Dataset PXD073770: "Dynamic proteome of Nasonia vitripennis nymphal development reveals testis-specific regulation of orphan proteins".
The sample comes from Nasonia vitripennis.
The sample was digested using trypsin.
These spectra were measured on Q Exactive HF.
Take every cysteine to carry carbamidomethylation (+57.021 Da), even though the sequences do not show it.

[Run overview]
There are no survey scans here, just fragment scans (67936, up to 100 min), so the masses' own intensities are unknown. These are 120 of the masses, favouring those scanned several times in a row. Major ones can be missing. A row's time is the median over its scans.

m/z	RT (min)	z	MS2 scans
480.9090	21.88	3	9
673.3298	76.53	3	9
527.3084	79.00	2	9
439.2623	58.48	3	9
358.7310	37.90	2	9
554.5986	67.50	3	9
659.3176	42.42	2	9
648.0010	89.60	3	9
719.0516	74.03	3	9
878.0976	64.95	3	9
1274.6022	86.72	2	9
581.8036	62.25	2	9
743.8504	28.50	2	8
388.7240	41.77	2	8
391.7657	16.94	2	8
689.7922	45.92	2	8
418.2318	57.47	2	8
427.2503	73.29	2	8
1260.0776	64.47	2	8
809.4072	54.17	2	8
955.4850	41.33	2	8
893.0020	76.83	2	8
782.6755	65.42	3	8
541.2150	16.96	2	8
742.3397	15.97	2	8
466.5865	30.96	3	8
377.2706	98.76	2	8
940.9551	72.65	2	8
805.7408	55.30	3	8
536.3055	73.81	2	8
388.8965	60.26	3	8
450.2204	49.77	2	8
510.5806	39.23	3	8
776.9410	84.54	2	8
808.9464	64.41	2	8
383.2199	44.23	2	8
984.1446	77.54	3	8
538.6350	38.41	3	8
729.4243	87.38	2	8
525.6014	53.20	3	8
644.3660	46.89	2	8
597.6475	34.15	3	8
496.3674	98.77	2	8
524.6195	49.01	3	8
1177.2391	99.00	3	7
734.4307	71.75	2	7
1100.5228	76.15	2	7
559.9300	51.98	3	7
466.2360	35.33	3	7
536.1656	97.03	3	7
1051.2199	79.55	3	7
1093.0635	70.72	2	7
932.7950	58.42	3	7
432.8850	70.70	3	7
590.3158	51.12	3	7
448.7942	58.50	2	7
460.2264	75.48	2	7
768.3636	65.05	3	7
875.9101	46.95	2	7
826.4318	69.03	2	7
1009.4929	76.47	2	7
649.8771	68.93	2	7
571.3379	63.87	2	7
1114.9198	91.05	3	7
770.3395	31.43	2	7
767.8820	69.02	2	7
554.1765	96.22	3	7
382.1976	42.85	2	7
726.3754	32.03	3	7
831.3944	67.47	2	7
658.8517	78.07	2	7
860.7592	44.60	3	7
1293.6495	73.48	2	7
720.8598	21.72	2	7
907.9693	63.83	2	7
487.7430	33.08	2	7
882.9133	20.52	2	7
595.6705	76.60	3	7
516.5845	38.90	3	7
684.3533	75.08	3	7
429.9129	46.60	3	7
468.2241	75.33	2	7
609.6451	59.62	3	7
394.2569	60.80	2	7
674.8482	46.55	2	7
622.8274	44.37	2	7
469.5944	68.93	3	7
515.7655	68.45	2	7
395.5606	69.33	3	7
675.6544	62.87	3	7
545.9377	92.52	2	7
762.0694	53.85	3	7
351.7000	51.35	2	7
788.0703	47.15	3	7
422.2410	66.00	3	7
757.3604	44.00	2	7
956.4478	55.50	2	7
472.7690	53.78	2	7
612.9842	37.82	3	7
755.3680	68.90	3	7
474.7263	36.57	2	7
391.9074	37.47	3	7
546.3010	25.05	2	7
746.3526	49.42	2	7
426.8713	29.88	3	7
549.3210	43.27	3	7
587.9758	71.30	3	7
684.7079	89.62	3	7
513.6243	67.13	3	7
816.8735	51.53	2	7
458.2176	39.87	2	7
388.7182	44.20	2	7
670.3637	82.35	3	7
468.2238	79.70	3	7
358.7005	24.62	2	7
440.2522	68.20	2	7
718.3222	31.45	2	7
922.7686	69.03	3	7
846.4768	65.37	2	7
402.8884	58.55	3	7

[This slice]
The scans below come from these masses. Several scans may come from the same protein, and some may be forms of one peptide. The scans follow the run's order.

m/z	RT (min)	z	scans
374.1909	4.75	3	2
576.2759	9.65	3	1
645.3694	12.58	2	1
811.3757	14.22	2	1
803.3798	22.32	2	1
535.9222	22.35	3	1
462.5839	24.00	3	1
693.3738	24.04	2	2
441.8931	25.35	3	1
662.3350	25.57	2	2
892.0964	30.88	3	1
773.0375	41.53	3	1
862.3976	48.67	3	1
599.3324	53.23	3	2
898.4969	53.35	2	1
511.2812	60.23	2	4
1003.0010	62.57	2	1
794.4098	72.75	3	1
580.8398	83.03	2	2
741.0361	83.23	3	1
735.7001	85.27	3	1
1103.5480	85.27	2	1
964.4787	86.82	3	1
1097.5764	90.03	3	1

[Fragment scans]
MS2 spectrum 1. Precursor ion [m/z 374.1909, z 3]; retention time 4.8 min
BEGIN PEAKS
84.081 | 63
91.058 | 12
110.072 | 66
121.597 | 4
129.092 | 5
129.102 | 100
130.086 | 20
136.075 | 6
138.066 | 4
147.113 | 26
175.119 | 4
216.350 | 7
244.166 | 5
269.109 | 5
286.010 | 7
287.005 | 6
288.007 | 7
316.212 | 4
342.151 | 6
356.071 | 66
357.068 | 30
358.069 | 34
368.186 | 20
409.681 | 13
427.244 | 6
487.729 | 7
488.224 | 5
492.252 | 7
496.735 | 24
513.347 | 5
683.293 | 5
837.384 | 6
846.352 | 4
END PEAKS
Fragment annotation:
y1 +K	147.113
y7^2	492.252
b2 +HM	269.109
b5 +REE	683.293
b5^2	342.151
b6 +Y	846.352
b7^2 +K	487.729
y1-H2O	129.102
y1-NH3	130.086
precursor-H2O^3	368.186
imm K-NH3	84.081
imm H	110.072
imm Y	136.075
Proposed sequence: HMREEYKK (prob. 0.99)
From: Coatomer subunit beta' (A0A7M7PV02)

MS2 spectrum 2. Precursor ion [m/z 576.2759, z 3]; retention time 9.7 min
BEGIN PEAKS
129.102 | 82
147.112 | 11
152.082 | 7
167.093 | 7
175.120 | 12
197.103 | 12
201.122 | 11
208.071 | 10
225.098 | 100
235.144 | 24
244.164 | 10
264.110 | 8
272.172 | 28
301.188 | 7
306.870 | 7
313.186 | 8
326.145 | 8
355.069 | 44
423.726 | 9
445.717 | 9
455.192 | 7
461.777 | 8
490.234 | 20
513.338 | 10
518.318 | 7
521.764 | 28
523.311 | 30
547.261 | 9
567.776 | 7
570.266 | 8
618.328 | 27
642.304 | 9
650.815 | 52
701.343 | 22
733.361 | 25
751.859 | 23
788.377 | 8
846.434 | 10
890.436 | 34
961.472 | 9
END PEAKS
Fragment annotation:
y1 +R	175.120
y4 +NNS	490.234
y5 +K	618.328
y6 +D	733.361
y7 +L	846.434
y7^2	423.726
y8 +D	961.472
y11^2 +PNQ	650.815
y12^2 +T	701.343
y13^2 +T	751.859
y14^3 +H	547.261
b2 +SH	225.098
b3 +T	326.145
y11-NH3^2	642.304
a2	197.103
precursor-H2O^3	570.266
Proposed sequence: SHTTPNQDLDKNNSR (prob. 0.99)
From: Bromo domain-containing protein (A0A7M7QD13)

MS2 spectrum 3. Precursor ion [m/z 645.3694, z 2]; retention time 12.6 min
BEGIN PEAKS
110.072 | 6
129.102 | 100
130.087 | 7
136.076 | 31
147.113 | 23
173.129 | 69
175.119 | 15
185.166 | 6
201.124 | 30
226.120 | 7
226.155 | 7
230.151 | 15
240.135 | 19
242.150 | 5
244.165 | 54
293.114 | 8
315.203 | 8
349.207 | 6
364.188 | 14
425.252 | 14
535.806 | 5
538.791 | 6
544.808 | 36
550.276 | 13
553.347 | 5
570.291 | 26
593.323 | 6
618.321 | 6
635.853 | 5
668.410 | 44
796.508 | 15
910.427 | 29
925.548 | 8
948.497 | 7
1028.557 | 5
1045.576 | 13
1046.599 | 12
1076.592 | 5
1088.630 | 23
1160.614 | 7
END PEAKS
Fragment annotation: no assignments
Proposed sequence: none found

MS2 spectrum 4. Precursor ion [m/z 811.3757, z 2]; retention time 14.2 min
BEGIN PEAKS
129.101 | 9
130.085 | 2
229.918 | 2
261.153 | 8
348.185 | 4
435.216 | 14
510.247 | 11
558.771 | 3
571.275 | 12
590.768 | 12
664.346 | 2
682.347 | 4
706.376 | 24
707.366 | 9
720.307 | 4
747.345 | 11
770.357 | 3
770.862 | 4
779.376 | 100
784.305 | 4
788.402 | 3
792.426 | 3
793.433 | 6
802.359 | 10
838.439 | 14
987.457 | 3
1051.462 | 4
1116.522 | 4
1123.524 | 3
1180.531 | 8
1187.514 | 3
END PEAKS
Fragment annotation:
y3 +GGK	261.153
y4 +S	348.185
y5 +S	435.216
y8 +SM[Oxidation]D	784.305
y11 +PAV	1051.462
y12 +E	1180.531
y12^2	590.768
b5	571.275
b8 +PAV	838.439
b11 +SM[Oxidation]D	1187.514
y1-NH3	130.085
y8-CH4SO	720.307
b11-CH4SO	1123.524
a2	129.101
precursor-CH4SO^2	779.376
precursor-H2O^2	802.359
Proposed sequence: VGREEPAVSM[Oxidation]DSSGGK (prob. 0.90)
From: Coatomer subunit beta' (A0A7M7PV02)

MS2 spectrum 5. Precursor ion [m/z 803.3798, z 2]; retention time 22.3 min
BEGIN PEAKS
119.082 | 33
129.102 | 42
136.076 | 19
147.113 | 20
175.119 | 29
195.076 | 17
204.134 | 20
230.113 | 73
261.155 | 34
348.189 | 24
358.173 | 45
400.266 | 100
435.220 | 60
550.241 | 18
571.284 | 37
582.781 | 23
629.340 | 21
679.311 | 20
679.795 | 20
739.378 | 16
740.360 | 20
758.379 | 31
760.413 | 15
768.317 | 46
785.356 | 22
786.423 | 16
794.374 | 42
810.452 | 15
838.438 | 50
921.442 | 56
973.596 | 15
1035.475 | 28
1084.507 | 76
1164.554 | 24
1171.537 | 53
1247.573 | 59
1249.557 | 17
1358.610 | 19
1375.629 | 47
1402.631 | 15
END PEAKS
Against scan 4, this peptide measures about 15.99 Da lighter. Recurring here: that scan's b5, b8, y3, y4 and y5. Shifted by that mass: that scan's b11 to 1171.537, y8 to 768.317, y11 to 1035.475.
Fragment annotation:
y1 +K	147.113
y2 +G	204.134
y3 +G	261.155
y4 +S	348.189
y5 +S	435.220
y6 +D	550.241
y8 +SM	768.317
y11 +PAV	1035.475
b5	571.284
b7 +PA	739.378
b8 +V	838.438
b11 +SMD	1171.537
b14 +SSG	1402.631
a2	129.102
precursor-H2O^2	794.374
Proposed sequence: VGREEPAVSMDSSGGK (prob. 0.99)
From: Coatomer subunit beta' (A0A7M7PV02)
Probably co-isolated: TQQYYYENDPKR, 2+, precursor 802.87. Ions: y1 175.119, b2 230.113, b3 358.173, y3 400.266, y5 629.340, y6 758.379, y7 921.442, y8 1084.507, y9 1247.573, y10 1375.629

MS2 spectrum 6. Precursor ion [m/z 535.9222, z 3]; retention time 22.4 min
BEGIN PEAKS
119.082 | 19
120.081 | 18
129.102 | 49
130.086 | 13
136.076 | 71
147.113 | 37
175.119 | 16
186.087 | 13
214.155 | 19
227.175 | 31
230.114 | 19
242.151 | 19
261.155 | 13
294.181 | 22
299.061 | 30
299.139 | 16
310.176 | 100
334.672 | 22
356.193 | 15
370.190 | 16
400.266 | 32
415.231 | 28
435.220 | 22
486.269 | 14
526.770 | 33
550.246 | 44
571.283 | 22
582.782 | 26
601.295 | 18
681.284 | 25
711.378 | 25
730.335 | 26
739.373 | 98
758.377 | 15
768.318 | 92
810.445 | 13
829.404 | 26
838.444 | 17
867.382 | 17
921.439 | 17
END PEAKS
The same neutral mass as scan 5, at another charge and at about the same time. Shared peaks include scan 5's b5, b7, b8, y1, y3, y5, y6 and y8.
Fragment annotation:
y1 +K	147.113
y3 +GG	261.155
y5 +SS	435.220
y6 +D	550.246
y7 +M	681.284
y8 +S	768.318
y9 +V	867.382
b5	571.283
b6^2 +P	334.672
b7 +A	739.373
b7^2	370.190
b8 +V	838.444
y1-NH3	130.086
a2	129.102
a7	711.378
a8	810.445
Proposed sequence: VGREEPAVSMDSSGGK (prob. 0.99)
From: Coatomer subunit beta' (A0A7M7PV02)

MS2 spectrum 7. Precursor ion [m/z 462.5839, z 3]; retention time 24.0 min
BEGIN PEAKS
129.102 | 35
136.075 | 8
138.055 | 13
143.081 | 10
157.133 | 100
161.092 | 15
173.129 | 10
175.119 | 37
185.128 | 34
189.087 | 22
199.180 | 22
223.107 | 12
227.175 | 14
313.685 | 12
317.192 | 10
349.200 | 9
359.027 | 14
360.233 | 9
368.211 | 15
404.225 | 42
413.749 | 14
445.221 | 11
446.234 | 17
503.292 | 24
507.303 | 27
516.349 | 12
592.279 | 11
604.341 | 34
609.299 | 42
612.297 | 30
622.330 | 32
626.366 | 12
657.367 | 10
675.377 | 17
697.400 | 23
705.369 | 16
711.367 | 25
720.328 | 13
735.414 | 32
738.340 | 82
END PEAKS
Fragment annotation:
y1 +R	175.119
y3 +TQ	404.225
y4 +V	503.292
y5 +T	604.341
y6 +A	675.377
b6	612.297
b7 +V	711.367
y6-H2O	657.367
Proposed sequence: KPVGDDVATVTQR (prob. 0.99)
From: Coatomer subunit beta' (A0A7M7PV02)

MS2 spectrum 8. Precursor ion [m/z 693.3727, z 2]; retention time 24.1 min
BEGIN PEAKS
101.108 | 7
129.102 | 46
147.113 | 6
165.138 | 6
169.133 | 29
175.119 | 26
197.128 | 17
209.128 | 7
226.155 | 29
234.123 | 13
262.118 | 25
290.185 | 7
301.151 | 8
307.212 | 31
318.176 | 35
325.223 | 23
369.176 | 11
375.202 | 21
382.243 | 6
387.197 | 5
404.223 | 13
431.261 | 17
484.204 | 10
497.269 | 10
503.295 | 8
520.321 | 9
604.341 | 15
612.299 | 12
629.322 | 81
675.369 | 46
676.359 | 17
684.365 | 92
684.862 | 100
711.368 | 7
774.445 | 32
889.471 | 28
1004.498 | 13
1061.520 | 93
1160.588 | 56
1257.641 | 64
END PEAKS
The same neutral mass as scan 7, at another charge and at about the same time. The peaks in common include that scan's b6, b7, y1, y3, y4 and y5.
Fragment annotation:
y1 +R	175.119
y3 +TQ	404.223
y4 +V	503.295
y5 +T	604.341
y7 +VA	774.445
y8 +D	889.471
y9 +D	1004.498
y10 +G	1061.520
y11 +V	1160.588
y12 +P	1257.641
y12^2	629.322
b2 +KP	226.155
b3 +V	325.223
b4 +G	382.243
b5 +D	497.269
b6 +D	612.299
b7 +V	711.368
y3-NH3	387.197
b2-NH3	209.128
b3-H2O	307.212
a1	101.108
precursor-H2O^2	684.365
precursor-NH3^2	684.862
internal PV-CO	169.133
internal PV	197.128
internal PVGD	369.176
internal PVGDD	484.204
Proposed sequence: KPVGDDVATVTQR (prob. 0.99)
From: Coatomer subunit beta' (A0A7M7PV02)

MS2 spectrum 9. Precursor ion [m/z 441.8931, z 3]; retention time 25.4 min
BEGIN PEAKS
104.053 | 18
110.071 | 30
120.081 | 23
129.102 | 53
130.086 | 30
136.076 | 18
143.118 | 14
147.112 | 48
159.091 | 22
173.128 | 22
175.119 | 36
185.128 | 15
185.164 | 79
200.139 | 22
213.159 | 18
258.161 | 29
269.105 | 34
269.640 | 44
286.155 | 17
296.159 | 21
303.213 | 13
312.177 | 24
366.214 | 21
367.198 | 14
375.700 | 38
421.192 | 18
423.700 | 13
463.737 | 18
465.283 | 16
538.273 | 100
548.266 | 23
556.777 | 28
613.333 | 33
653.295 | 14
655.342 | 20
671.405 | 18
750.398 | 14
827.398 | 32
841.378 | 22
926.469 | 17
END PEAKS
Fragment annotation:
y1 +R	175.119
y2 +H	312.177
y4 +PE	538.273
y4^2	269.640
y5 +D	653.295
y7 +ST	841.378
y7^2	421.192
b3-NH3	296.159
b4-H2O	366.214
b4-NH3	367.198
b5-H2O	465.283
imm H	110.071
Proposed sequence: QALAVSTDPEHR (prob. 0.90)
From: Coatomer subunit beta' (A0A7M7PV02)

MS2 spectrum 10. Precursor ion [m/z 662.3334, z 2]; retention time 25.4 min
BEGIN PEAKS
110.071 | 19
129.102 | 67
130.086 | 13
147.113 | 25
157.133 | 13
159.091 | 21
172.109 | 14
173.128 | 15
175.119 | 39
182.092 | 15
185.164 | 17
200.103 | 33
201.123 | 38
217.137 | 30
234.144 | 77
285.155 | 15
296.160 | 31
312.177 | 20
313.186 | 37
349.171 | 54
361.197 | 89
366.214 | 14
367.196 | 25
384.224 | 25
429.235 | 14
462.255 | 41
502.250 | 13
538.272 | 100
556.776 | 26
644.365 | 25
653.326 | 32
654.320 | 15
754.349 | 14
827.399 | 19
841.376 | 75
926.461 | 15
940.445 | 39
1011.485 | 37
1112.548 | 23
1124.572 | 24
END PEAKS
The same neutral mass as scan 9, at another charge and at about the same time. Shared peaks include scan 9's y1, y2, y4 and y7.
Fragment annotation:
y1 +R	175.119
y2 +H	312.177
y4 +PE	538.272
y6 +TD	754.349
y7 +S	841.376
y8 +V	940.445
y9 +A	1011.485
y10 +L	1124.572
b2 +QA	200.103
b3 +L	313.186
b4 +A	384.224
b2-H2O	182.092
b3-NH3	296.160
b4-H2O	366.214
b4-NH3	367.196
a2	172.109
precursor-H2O^2	653.326
imm H	110.071
Proposed sequence: QALAVSTDPEHR (prob. 0.99)
From: Coatomer subunit beta' (A0A7M7PV02)

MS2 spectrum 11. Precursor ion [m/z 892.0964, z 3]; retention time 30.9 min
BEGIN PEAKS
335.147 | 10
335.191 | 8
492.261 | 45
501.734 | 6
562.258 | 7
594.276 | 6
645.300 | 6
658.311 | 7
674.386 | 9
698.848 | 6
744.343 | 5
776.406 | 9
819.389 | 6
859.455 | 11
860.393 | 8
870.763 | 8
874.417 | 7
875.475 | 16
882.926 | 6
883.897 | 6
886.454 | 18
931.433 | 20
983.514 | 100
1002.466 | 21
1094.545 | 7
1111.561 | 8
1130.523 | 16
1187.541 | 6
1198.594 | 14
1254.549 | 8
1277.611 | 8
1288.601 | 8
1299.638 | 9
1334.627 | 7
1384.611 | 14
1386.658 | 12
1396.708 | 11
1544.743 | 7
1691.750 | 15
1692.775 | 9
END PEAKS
Fragment annotation:
y5	674.386
y7 +PD	886.454
y8 +P	983.514
y8^2	492.261
y9 +Q	1111.561
y10 +S	1198.594
y11 +T	1299.638
y14 +GTS	1544.743
b7	860.393
b8 +A	931.433
b9 +A	1002.466
b9^2	501.734
b10 +Q	1130.523
b11 +G	1187.541
b11^2	594.276
b12 +T	1288.601
b16	1691.750
y9-NH3	1094.545
precursor-CH4SO^3	870.763
Proposed sequence: NAREEM[Oxidation]LAAQGTSTSQPPDELKER (prob. 0.99)
From: Coatomer subunit beta' (A0A7M7PV02)

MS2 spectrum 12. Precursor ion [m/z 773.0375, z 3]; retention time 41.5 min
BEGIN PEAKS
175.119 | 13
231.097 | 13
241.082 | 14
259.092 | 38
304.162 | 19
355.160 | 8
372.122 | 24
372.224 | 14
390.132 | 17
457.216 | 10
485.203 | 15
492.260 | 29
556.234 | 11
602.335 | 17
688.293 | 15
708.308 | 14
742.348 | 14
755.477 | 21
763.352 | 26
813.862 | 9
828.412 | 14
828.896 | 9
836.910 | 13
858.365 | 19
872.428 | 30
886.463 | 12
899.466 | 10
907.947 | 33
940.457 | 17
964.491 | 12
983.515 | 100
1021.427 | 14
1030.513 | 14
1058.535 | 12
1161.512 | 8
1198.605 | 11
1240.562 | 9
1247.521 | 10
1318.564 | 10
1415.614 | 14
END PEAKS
Relative to scan 11, the neutral mass is about 357.18 Da lighter. Recurring here: that scan's y7, y8, y8^2 and y10.
Fragment annotation:
y1 +R	175.119
y2 +E	304.162
y7	886.463
y8 +P	983.515
y8^2	492.260
y10 +SQ	1198.605
y15^2	836.910
y16^2 +A	872.428
y17^2 +A	907.947
y18^2 +L	964.491
b2 +EE	259.092
b3 +M	390.132
b2-H2O	241.082
b3-H2O	372.122
b4-H2O	485.203
a2	231.097
Proposed sequence: EEMLAAQGTSTSQPPDELKER (prob. 0.99)
From: Coatomer subunit beta' (A0A7M7PV02)

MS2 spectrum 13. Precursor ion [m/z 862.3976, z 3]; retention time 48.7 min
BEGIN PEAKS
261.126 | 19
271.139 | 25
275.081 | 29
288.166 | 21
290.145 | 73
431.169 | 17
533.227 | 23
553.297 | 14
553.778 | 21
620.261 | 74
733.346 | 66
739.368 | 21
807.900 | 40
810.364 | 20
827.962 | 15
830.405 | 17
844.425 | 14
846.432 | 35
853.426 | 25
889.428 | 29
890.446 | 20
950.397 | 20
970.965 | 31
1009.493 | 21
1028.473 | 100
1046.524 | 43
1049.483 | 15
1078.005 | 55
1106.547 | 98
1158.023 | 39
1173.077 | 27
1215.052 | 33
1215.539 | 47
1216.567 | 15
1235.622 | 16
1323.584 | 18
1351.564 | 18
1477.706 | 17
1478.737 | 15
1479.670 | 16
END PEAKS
Fragment annotation:
y2 +DR	290.145
y5 +GAD	533.227
y6 +S	620.261
y7 +I	733.346
y8 +L	846.432
y9 +Y	1009.493
y10 +P	1106.547
y10^2	553.778
y14^2	739.368
y15^2 +H	807.900
y16^2 +Y	889.428
y17^2 +Y	970.965
y18^2 +D	1028.473
y19^2 +V	1078.005
y20^2 +C	1158.023
y21^2 +N	1215.052
y21^3	810.364
b3 +GVN	271.139
b4 +C	431.169
internal PY	261.126
internal NC	275.081
Proposed sequence: GVNCVDYYHGGEKPYLISGADDR (prob. 0.99)
From: Coatomer subunit beta' (A0A7M7PV02)

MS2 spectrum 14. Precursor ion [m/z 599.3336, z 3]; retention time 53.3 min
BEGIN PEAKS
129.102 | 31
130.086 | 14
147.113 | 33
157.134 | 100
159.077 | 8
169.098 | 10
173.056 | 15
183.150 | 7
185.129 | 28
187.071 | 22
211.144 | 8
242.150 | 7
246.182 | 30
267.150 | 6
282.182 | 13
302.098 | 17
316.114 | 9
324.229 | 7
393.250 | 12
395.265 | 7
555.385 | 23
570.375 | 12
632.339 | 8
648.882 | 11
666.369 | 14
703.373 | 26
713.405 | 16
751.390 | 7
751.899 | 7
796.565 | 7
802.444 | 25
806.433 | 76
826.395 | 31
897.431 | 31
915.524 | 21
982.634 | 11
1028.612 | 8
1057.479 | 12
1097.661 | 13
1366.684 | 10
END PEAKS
Fragment annotation:
y1 +K	147.113
y2 +V	246.182
y5 +PLV	555.385
y7 +KL	796.565
y9 +GE	982.634
y10 +D	1097.661
y12^2 +AQ	648.882
y13^2 +E	713.405
y15^2 +GE	806.433
b2 +AL	185.129
b3 +G	242.150
y1-H2O	129.102
y1-NH3	130.086
a2	157.134
internal GE-CO	159.077
internal DG	173.056
internal LP-CO	183.150
internal GE	187.071
internal LP	211.144
internal DGE	302.098
internal GEE	316.114
internal LPL	324.229
Proposed sequence: ALGEEAQDGEKLPLVVK (prob. 0.99)
From: Coatomer subunit beta' (A0A7M7PV02)

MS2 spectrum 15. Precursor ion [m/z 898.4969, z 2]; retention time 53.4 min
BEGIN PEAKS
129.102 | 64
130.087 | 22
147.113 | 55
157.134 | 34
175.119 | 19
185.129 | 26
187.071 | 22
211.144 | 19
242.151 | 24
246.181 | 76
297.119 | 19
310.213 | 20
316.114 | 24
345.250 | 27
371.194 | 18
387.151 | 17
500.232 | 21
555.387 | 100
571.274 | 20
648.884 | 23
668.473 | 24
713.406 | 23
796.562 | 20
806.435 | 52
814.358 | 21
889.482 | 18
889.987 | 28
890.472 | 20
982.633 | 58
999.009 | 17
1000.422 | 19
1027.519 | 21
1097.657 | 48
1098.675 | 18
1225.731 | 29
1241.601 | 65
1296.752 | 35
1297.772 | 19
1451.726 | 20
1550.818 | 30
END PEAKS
Same neutral mass as scan 14, in a different charge state and at about the same time. Recurring here: scan 14's y2, y5, y7, y9, y10, y12^2, y13^2 and y15^2.
Fragment annotation:
y1 +K	147.113
y2 +V	246.181
y3 +V	345.250
y5 +PL	555.387
y6 +L	668.473
y7 +K	796.562
y9 +GE	982.633
y10 +D	1097.657
y12 +AQ	1296.752
y12^2	648.884
y13^2 +E	713.406
y15^2 +GE	806.435
b2 +AL	185.129
b3 +G	242.151
b4 +E	371.194
b5 +E	500.232
b6 +A	571.274
b8 +QD	814.358
b10 +GE	1000.422
b12 +KL	1241.601
b14 +PL	1451.726
b15 +V	1550.818
y1-H2O	129.102
y1-NH3	130.087
a2	157.134
precursor-H2O^2	889.482
precursor-NH3^2	889.987
internal GE	187.071
internal LP	211.144
internal PLV	310.213
internal GEE	316.114
internal GEEA	387.151
Proposed sequence: ALGEEAQDGEKLPLVVK (prob. 0.99)
From: Coatomer subunit beta' (A0A7M7PV02)

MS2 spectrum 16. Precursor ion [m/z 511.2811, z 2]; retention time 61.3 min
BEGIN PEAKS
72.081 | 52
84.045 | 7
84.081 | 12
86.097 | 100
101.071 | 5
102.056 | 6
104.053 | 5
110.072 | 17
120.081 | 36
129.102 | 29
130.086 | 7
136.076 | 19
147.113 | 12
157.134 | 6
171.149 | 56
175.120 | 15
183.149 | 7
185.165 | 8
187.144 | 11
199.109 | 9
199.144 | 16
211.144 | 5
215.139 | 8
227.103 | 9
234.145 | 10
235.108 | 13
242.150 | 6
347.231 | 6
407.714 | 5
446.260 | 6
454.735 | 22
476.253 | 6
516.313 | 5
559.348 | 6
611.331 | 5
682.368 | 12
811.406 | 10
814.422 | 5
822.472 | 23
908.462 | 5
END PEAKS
Fragment annotation:
y1 +R	175.120
y5	611.331
y6 +A	682.368
y7 +E	811.406
y8 +P	908.462
y8^2	454.735
b2 +IP	211.144
a2	183.149
imm E-H2O	84.045
imm L/I	86.097
imm E	102.056
imm F	120.081
Proposed sequence: IPEAAFFAR (prob. 0.90)
From: Coatomer subunit beta' (A0A7M7PV02)

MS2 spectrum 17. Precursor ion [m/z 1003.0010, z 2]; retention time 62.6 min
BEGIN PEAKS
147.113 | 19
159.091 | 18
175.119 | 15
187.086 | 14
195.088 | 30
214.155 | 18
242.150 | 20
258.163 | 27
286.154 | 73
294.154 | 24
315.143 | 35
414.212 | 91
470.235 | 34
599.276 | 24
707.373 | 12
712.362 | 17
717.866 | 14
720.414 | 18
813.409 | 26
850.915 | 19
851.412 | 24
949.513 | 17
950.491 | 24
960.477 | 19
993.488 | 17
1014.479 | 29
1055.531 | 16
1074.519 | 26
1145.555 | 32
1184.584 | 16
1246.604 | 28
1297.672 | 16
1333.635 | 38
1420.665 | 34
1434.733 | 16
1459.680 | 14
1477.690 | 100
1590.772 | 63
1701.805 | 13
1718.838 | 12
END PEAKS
Fragment annotation:
y1 +K	147.113
y4 +GHE	470.235
y5 +E	599.276
y6 +L	712.362
y7 +T	813.409
y8 +F	960.477
y9 +N	1074.519
y10 +A	1145.555
y11 +T	1246.604
y12 +S	1333.635
y13 +S	1420.665
y14 +G	1477.690
y15 +L	1590.772
y16 +Q	1718.838
b2 +VW	286.154
b3 +Q	414.212
y14-H2O	1459.680
y16-NH3	1701.805
y16-H2O^2	850.915
y16-NH3^2	851.412
precursor-H2O^2	993.488
internal GH	195.088
internal QL-CO	214.155
internal QL	242.150
internal WQ	315.143
imm W	159.091
Proposed sequence: VWQLGSSTANFTLEGHEK at M+1 (prob. 0.99)
From: Coatomer subunit beta' (A0A7M7PV02)

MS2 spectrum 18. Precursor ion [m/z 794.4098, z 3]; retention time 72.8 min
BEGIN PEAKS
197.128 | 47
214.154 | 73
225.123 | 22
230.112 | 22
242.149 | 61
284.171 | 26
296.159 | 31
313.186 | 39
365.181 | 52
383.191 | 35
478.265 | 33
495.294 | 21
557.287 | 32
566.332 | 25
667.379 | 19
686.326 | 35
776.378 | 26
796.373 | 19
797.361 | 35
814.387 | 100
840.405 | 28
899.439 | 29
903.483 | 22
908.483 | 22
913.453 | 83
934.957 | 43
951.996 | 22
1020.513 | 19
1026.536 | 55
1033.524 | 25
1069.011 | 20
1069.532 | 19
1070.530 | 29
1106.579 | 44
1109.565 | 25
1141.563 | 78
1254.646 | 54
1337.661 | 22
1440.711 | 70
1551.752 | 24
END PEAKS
Fragment annotation:
y2 +HK	284.171
y4 +CL	557.287
y5 +E	686.326
y6 +Q	814.387
y7 +V	913.453
y8 +L	1026.536
y9 +D	1141.563
y10 +L	1254.646
y12 +GE	1440.711
y15^2 +TQQ	899.439
y16^2 +A	934.957
y19^2 +ASL	1070.530
b2 +QL	242.149
b3 +A	313.186
y6-H2O	796.373
y6-NH3	797.361
y13-NH3	1551.752
y13-NH3^2	776.378
y14-NH3^2	840.405
b2-NH3	225.123
b3-NH3	296.159
b4-NH3	383.191
b5-H2O	495.294
b6-H2O	566.332
b7-H2O	667.379
b13-H2O	1337.661
a2	214.154
internal TQ	230.112
Proposed sequence: QLASLATQQGELDLVQECLHK (prob. 0.99)
From: Coatomer subunit beta' (A0A7M7PV02)

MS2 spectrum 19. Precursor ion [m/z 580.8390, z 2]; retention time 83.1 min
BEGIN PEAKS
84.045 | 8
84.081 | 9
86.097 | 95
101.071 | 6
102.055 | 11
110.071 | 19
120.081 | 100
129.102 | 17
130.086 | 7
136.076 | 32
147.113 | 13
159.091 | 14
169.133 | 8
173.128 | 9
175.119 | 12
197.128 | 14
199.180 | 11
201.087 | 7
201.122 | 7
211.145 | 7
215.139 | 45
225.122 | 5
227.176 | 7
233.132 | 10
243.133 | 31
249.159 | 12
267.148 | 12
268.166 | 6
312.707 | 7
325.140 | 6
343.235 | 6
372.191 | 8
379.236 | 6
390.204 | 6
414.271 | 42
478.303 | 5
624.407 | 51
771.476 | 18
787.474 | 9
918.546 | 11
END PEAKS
Fragment annotation:
y1 +K	147.113
y4 +PAV	414.271
y6 +PL	624.407
y6^2	312.707
y7 +F	771.476
y8 +F	918.546
b2 +EL	243.133
b3 +F	390.204
y1-H2O	129.102
y1-NH3	130.086
b2-H2O	225.122
b3-H2O	372.191
a1	102.055
a2	215.139
internal PL	211.145
internal PAV	268.166
internal PLPA	379.236
internal PLPAV	478.303
imm E-H2O	84.045
imm K-NH3	84.081
imm L/I	86.097
imm F	120.081
Proposed sequence: ELFFPLPAVK (prob. 0.99)
From: Bromo domain-containing protein (A0A7M7QD13)

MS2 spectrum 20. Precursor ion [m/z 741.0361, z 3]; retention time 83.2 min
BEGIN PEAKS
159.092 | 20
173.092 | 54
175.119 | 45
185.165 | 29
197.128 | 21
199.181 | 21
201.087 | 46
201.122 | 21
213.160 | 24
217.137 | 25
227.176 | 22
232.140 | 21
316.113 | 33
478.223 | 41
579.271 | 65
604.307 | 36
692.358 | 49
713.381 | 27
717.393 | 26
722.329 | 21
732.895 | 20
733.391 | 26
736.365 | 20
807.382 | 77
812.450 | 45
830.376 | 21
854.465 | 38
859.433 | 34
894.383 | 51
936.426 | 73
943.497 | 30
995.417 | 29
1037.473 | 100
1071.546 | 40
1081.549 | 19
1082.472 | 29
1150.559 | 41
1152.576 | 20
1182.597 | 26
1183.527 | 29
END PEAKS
Fragment annotation:
y6	722.329
y8 +GD	894.383
y9 +T	995.417
y10 +S	1082.472
y11 +T	1183.527
b2 +AE	201.087
b3 +D	316.113
b9	854.465
a2	173.092
Proposed sequence: AEDAAGLLLLATSTGDAEM[Oxidation]VEK (prob. 0.90)
From: Coatomer subunit beta' (A0A7M7PV02)
Probably co-isolated: VKGLEADVMQLTEDLTSSER, 3+, precursor 741.04. Ions: y1 175.119, y4 478.223, y5 579.271, y6 692.358, b7 713.381, y7 807.382, b8 812.450, y8 936.426, b9 943.497, y9 1037.473, b10 1071.546, y10 1150.559

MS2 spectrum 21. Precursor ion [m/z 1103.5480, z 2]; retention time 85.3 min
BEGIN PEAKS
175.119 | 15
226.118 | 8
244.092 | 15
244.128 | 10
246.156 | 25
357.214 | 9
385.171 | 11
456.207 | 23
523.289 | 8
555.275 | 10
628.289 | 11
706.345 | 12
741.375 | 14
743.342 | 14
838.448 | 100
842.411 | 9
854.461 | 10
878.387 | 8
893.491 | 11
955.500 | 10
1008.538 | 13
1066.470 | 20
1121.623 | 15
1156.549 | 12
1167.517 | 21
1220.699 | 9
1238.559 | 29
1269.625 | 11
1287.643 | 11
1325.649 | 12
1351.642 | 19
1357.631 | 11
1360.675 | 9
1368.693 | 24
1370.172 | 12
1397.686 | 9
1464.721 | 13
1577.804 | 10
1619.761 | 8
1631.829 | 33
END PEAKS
Fragment annotation:
y6	706.345
y8 +GD	878.387
y10 +ST	1066.470
y11 +T	1167.517
y12 +A	1238.559
y13 +L	1351.642
y14 +L	1464.721
y15 +L	1577.804
b7	628.289
b8 +L	741.375
b9 +L	854.461
y3-H2O	357.214
b12-H2O	1121.623
internal GDA	244.092
Proposed sequence: AEDAAGLLLLATSTGDAEMVEK at M+1 (prob. 0.90)
From: Coatomer subunit beta' (A0A7M7PV02)

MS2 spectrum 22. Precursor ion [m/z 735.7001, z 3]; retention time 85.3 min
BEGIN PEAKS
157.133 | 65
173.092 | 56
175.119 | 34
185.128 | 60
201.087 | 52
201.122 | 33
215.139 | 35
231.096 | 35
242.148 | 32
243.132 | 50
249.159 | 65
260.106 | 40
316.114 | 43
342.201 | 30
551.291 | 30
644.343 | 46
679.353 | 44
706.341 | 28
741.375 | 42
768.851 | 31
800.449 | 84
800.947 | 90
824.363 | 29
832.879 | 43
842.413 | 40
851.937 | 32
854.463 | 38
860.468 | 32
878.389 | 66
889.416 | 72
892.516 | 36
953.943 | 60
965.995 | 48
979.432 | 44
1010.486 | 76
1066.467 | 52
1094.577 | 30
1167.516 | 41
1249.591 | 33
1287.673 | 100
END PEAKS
Against scan 20, this peptide measures about 16.01 Da lighter. The peaks in common include scan 20's b2, b3 and b9. Shifted by that mass: scan 20's y8 to 878.389, y10 to 1066.467, y11 to 1167.516.
Fragment annotation:
y6	706.341
y8 +GD	878.389
y9 +T	979.432
y10 +S	1066.467
y11 +T	1167.516
b2 +AE	201.087
b3 +D	316.114
b8	741.375
b9 +L	854.463
a2	173.092
internal AGL	242.148
Proposed sequence: AEDAAGLLLLATSTGDAEMVEK (prob. 0.90)
From: Coatomer subunit beta' (A0A7M7PV02)

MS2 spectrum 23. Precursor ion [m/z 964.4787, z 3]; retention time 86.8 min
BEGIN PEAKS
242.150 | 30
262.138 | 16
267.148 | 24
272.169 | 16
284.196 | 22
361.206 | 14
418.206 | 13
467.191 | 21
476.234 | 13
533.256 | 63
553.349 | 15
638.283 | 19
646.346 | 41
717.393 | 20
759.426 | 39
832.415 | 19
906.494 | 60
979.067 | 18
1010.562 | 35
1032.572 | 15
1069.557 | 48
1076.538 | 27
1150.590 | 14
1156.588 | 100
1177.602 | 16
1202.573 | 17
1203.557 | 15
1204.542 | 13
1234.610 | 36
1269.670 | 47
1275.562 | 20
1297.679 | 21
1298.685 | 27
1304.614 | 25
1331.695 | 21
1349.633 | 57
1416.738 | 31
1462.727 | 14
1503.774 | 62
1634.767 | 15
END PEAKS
Fragment annotation:
y2 +DK	262.138
y3 +V	361.206
y4 +D	476.234
y5 +G	533.256
y6 +L	646.346
y7 +L	759.426
y8 +F	906.494
y9 +Y	1069.557
y10 +S	1156.588
y11 +L	1269.670
y12 +F	1416.738
y13 +S	1503.774
y23^2	1304.614
b3 +LAV	284.196
b12	1275.562
b12^2	638.283
Proposed sequence: LAVSCDESGKNNISFLSYFLLGDVDK (prob. 0.99)
From: Coatomer subunit beta' (A0A7M7PV02)

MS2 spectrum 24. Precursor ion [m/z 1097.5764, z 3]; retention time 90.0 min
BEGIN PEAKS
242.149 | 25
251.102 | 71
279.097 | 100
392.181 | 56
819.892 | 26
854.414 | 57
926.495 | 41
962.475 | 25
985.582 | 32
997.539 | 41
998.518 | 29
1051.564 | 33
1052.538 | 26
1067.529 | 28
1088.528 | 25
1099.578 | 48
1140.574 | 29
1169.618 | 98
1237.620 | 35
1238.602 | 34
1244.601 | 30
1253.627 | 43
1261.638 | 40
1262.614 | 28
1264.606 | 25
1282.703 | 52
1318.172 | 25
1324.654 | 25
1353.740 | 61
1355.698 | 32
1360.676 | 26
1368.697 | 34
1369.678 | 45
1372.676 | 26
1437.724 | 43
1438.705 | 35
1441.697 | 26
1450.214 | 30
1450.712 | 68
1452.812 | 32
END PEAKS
Fragment annotation:
y7	926.495
y8 +A	997.539
y10 +AT	1169.618
y11 +L	1282.703
y12 +A	1353.740
y13 +V	1452.812
b10	1253.627
b11 +A	1324.654
b14^2 +ENA	819.892
b15-H2O^2	854.414
b19-H2O^2	1052.538
b26-H2O^2	1450.712
Proposed sequence: IDIQPTHVYWAENASLVALATADQYFILK (prob. 0.90)
From: Coatomer subunit beta' (A0A7M7PV02)

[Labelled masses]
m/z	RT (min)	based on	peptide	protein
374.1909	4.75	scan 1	HMREEYKK	Coatomer subunit beta' (A0A7M7PV02)
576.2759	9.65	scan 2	SHTTPNQDLDKNNSR	Bromo domain-containing protein (A0A7M7QD13)
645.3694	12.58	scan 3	unlabelled	-
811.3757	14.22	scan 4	VGREEPAVSM[Oxidation]DSSGGK	Coatomer subunit beta' (A0A7M7PV02)
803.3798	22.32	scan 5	VGREEPAVSMDSSGGK	Coatomer subunit beta' (A0A7M7PV02)
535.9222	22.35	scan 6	VGREEPAVSMDSSGGK	Coatomer subunit beta' (A0A7M7PV02)
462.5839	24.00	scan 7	KPVGDDVATVTQR	Coatomer subunit beta' (A0A7M7PV02)
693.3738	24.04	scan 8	KPVGDDVATVTQR	Coatomer subunit beta' (A0A7M7PV02)
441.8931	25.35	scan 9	QALAVSTDPEHR	Coatomer subunit beta' (A0A7M7PV02)
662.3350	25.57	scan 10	QALAVSTDPEHR	Coatomer subunit beta' (A0A7M7PV02)
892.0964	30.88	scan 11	NAREEM[Oxidation]LAAQGTSTSQPPDELKER	Coatomer subunit beta' (A0A7M7PV02)
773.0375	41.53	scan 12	EEMLAAQGTSTSQPPDELKER	Coatomer subunit beta' (A0A7M7PV02)
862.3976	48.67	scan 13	GVNCVDYYHGGEKPYLISGADDR	Coatomer subunit beta' (A0A7M7PV02)
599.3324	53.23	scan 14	ALGEEAQDGEKLPLVVK	Coatomer subunit beta' (A0A7M7PV02)
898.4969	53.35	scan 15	ALGEEAQDGEKLPLVVK	Coatomer subunit beta' (A0A7M7PV02)
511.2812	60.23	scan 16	IPEAAFFAR	Coatomer subunit beta' (A0A7M7PV02)
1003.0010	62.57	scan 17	VWQLGSSTANFTLEGHEK at M+1	Coatomer subunit beta' (A0A7M7PV02)
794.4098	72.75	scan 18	QLASLATQQGELDLVQECLHK	Coatomer subunit beta' (A0A7M7PV02)
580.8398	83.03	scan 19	ELFFPLPAVK	Bromo domain-containing protein (A0A7M7QD13)
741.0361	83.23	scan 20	AEDAAGLLLLATSTGDAEM[Oxidation]VEK	Coatomer subunit beta' (A0A7M7PV02)
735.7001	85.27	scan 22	AEDAAGLLLLATSTGDAEMVEK	Coatomer subunit beta' (A0A7M7PV02)
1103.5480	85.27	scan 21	AEDAAGLLLLATSTGDAEMVEK at M+1	Coatomer subunit beta' (A0A7M7PV02)
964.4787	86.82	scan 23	LAVSCDESGKNNISFLSYFLLGDVDK	Coatomer subunit beta' (A0A7M7PV02)
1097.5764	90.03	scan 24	IDIQPTHVYWAENASLVALATADQYFILK	Coatomer subunit beta' (A0A7M7PV02)

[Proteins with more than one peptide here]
- Scans 1, 4, 5, 6, 7, 8, 9, 10, 11, 12, 13, 14, 15, 16, 17, 18, 20, 21, 22, 23 and 24: 14 peptides of Coatomer subunit beta' (A0A7M7PV02). These scans cover residues 169-209, 299-314, 330-346, 461-489, 628-639, 667-735, 746-754, 805-812 and 829-865 of its 932 residues.
- Scans 2 and 19: 2 peptides of Bromo domain-containing protein (A0A7M7QD13). These scans cover residues 38-52 and 621-630 of its 1390 residues.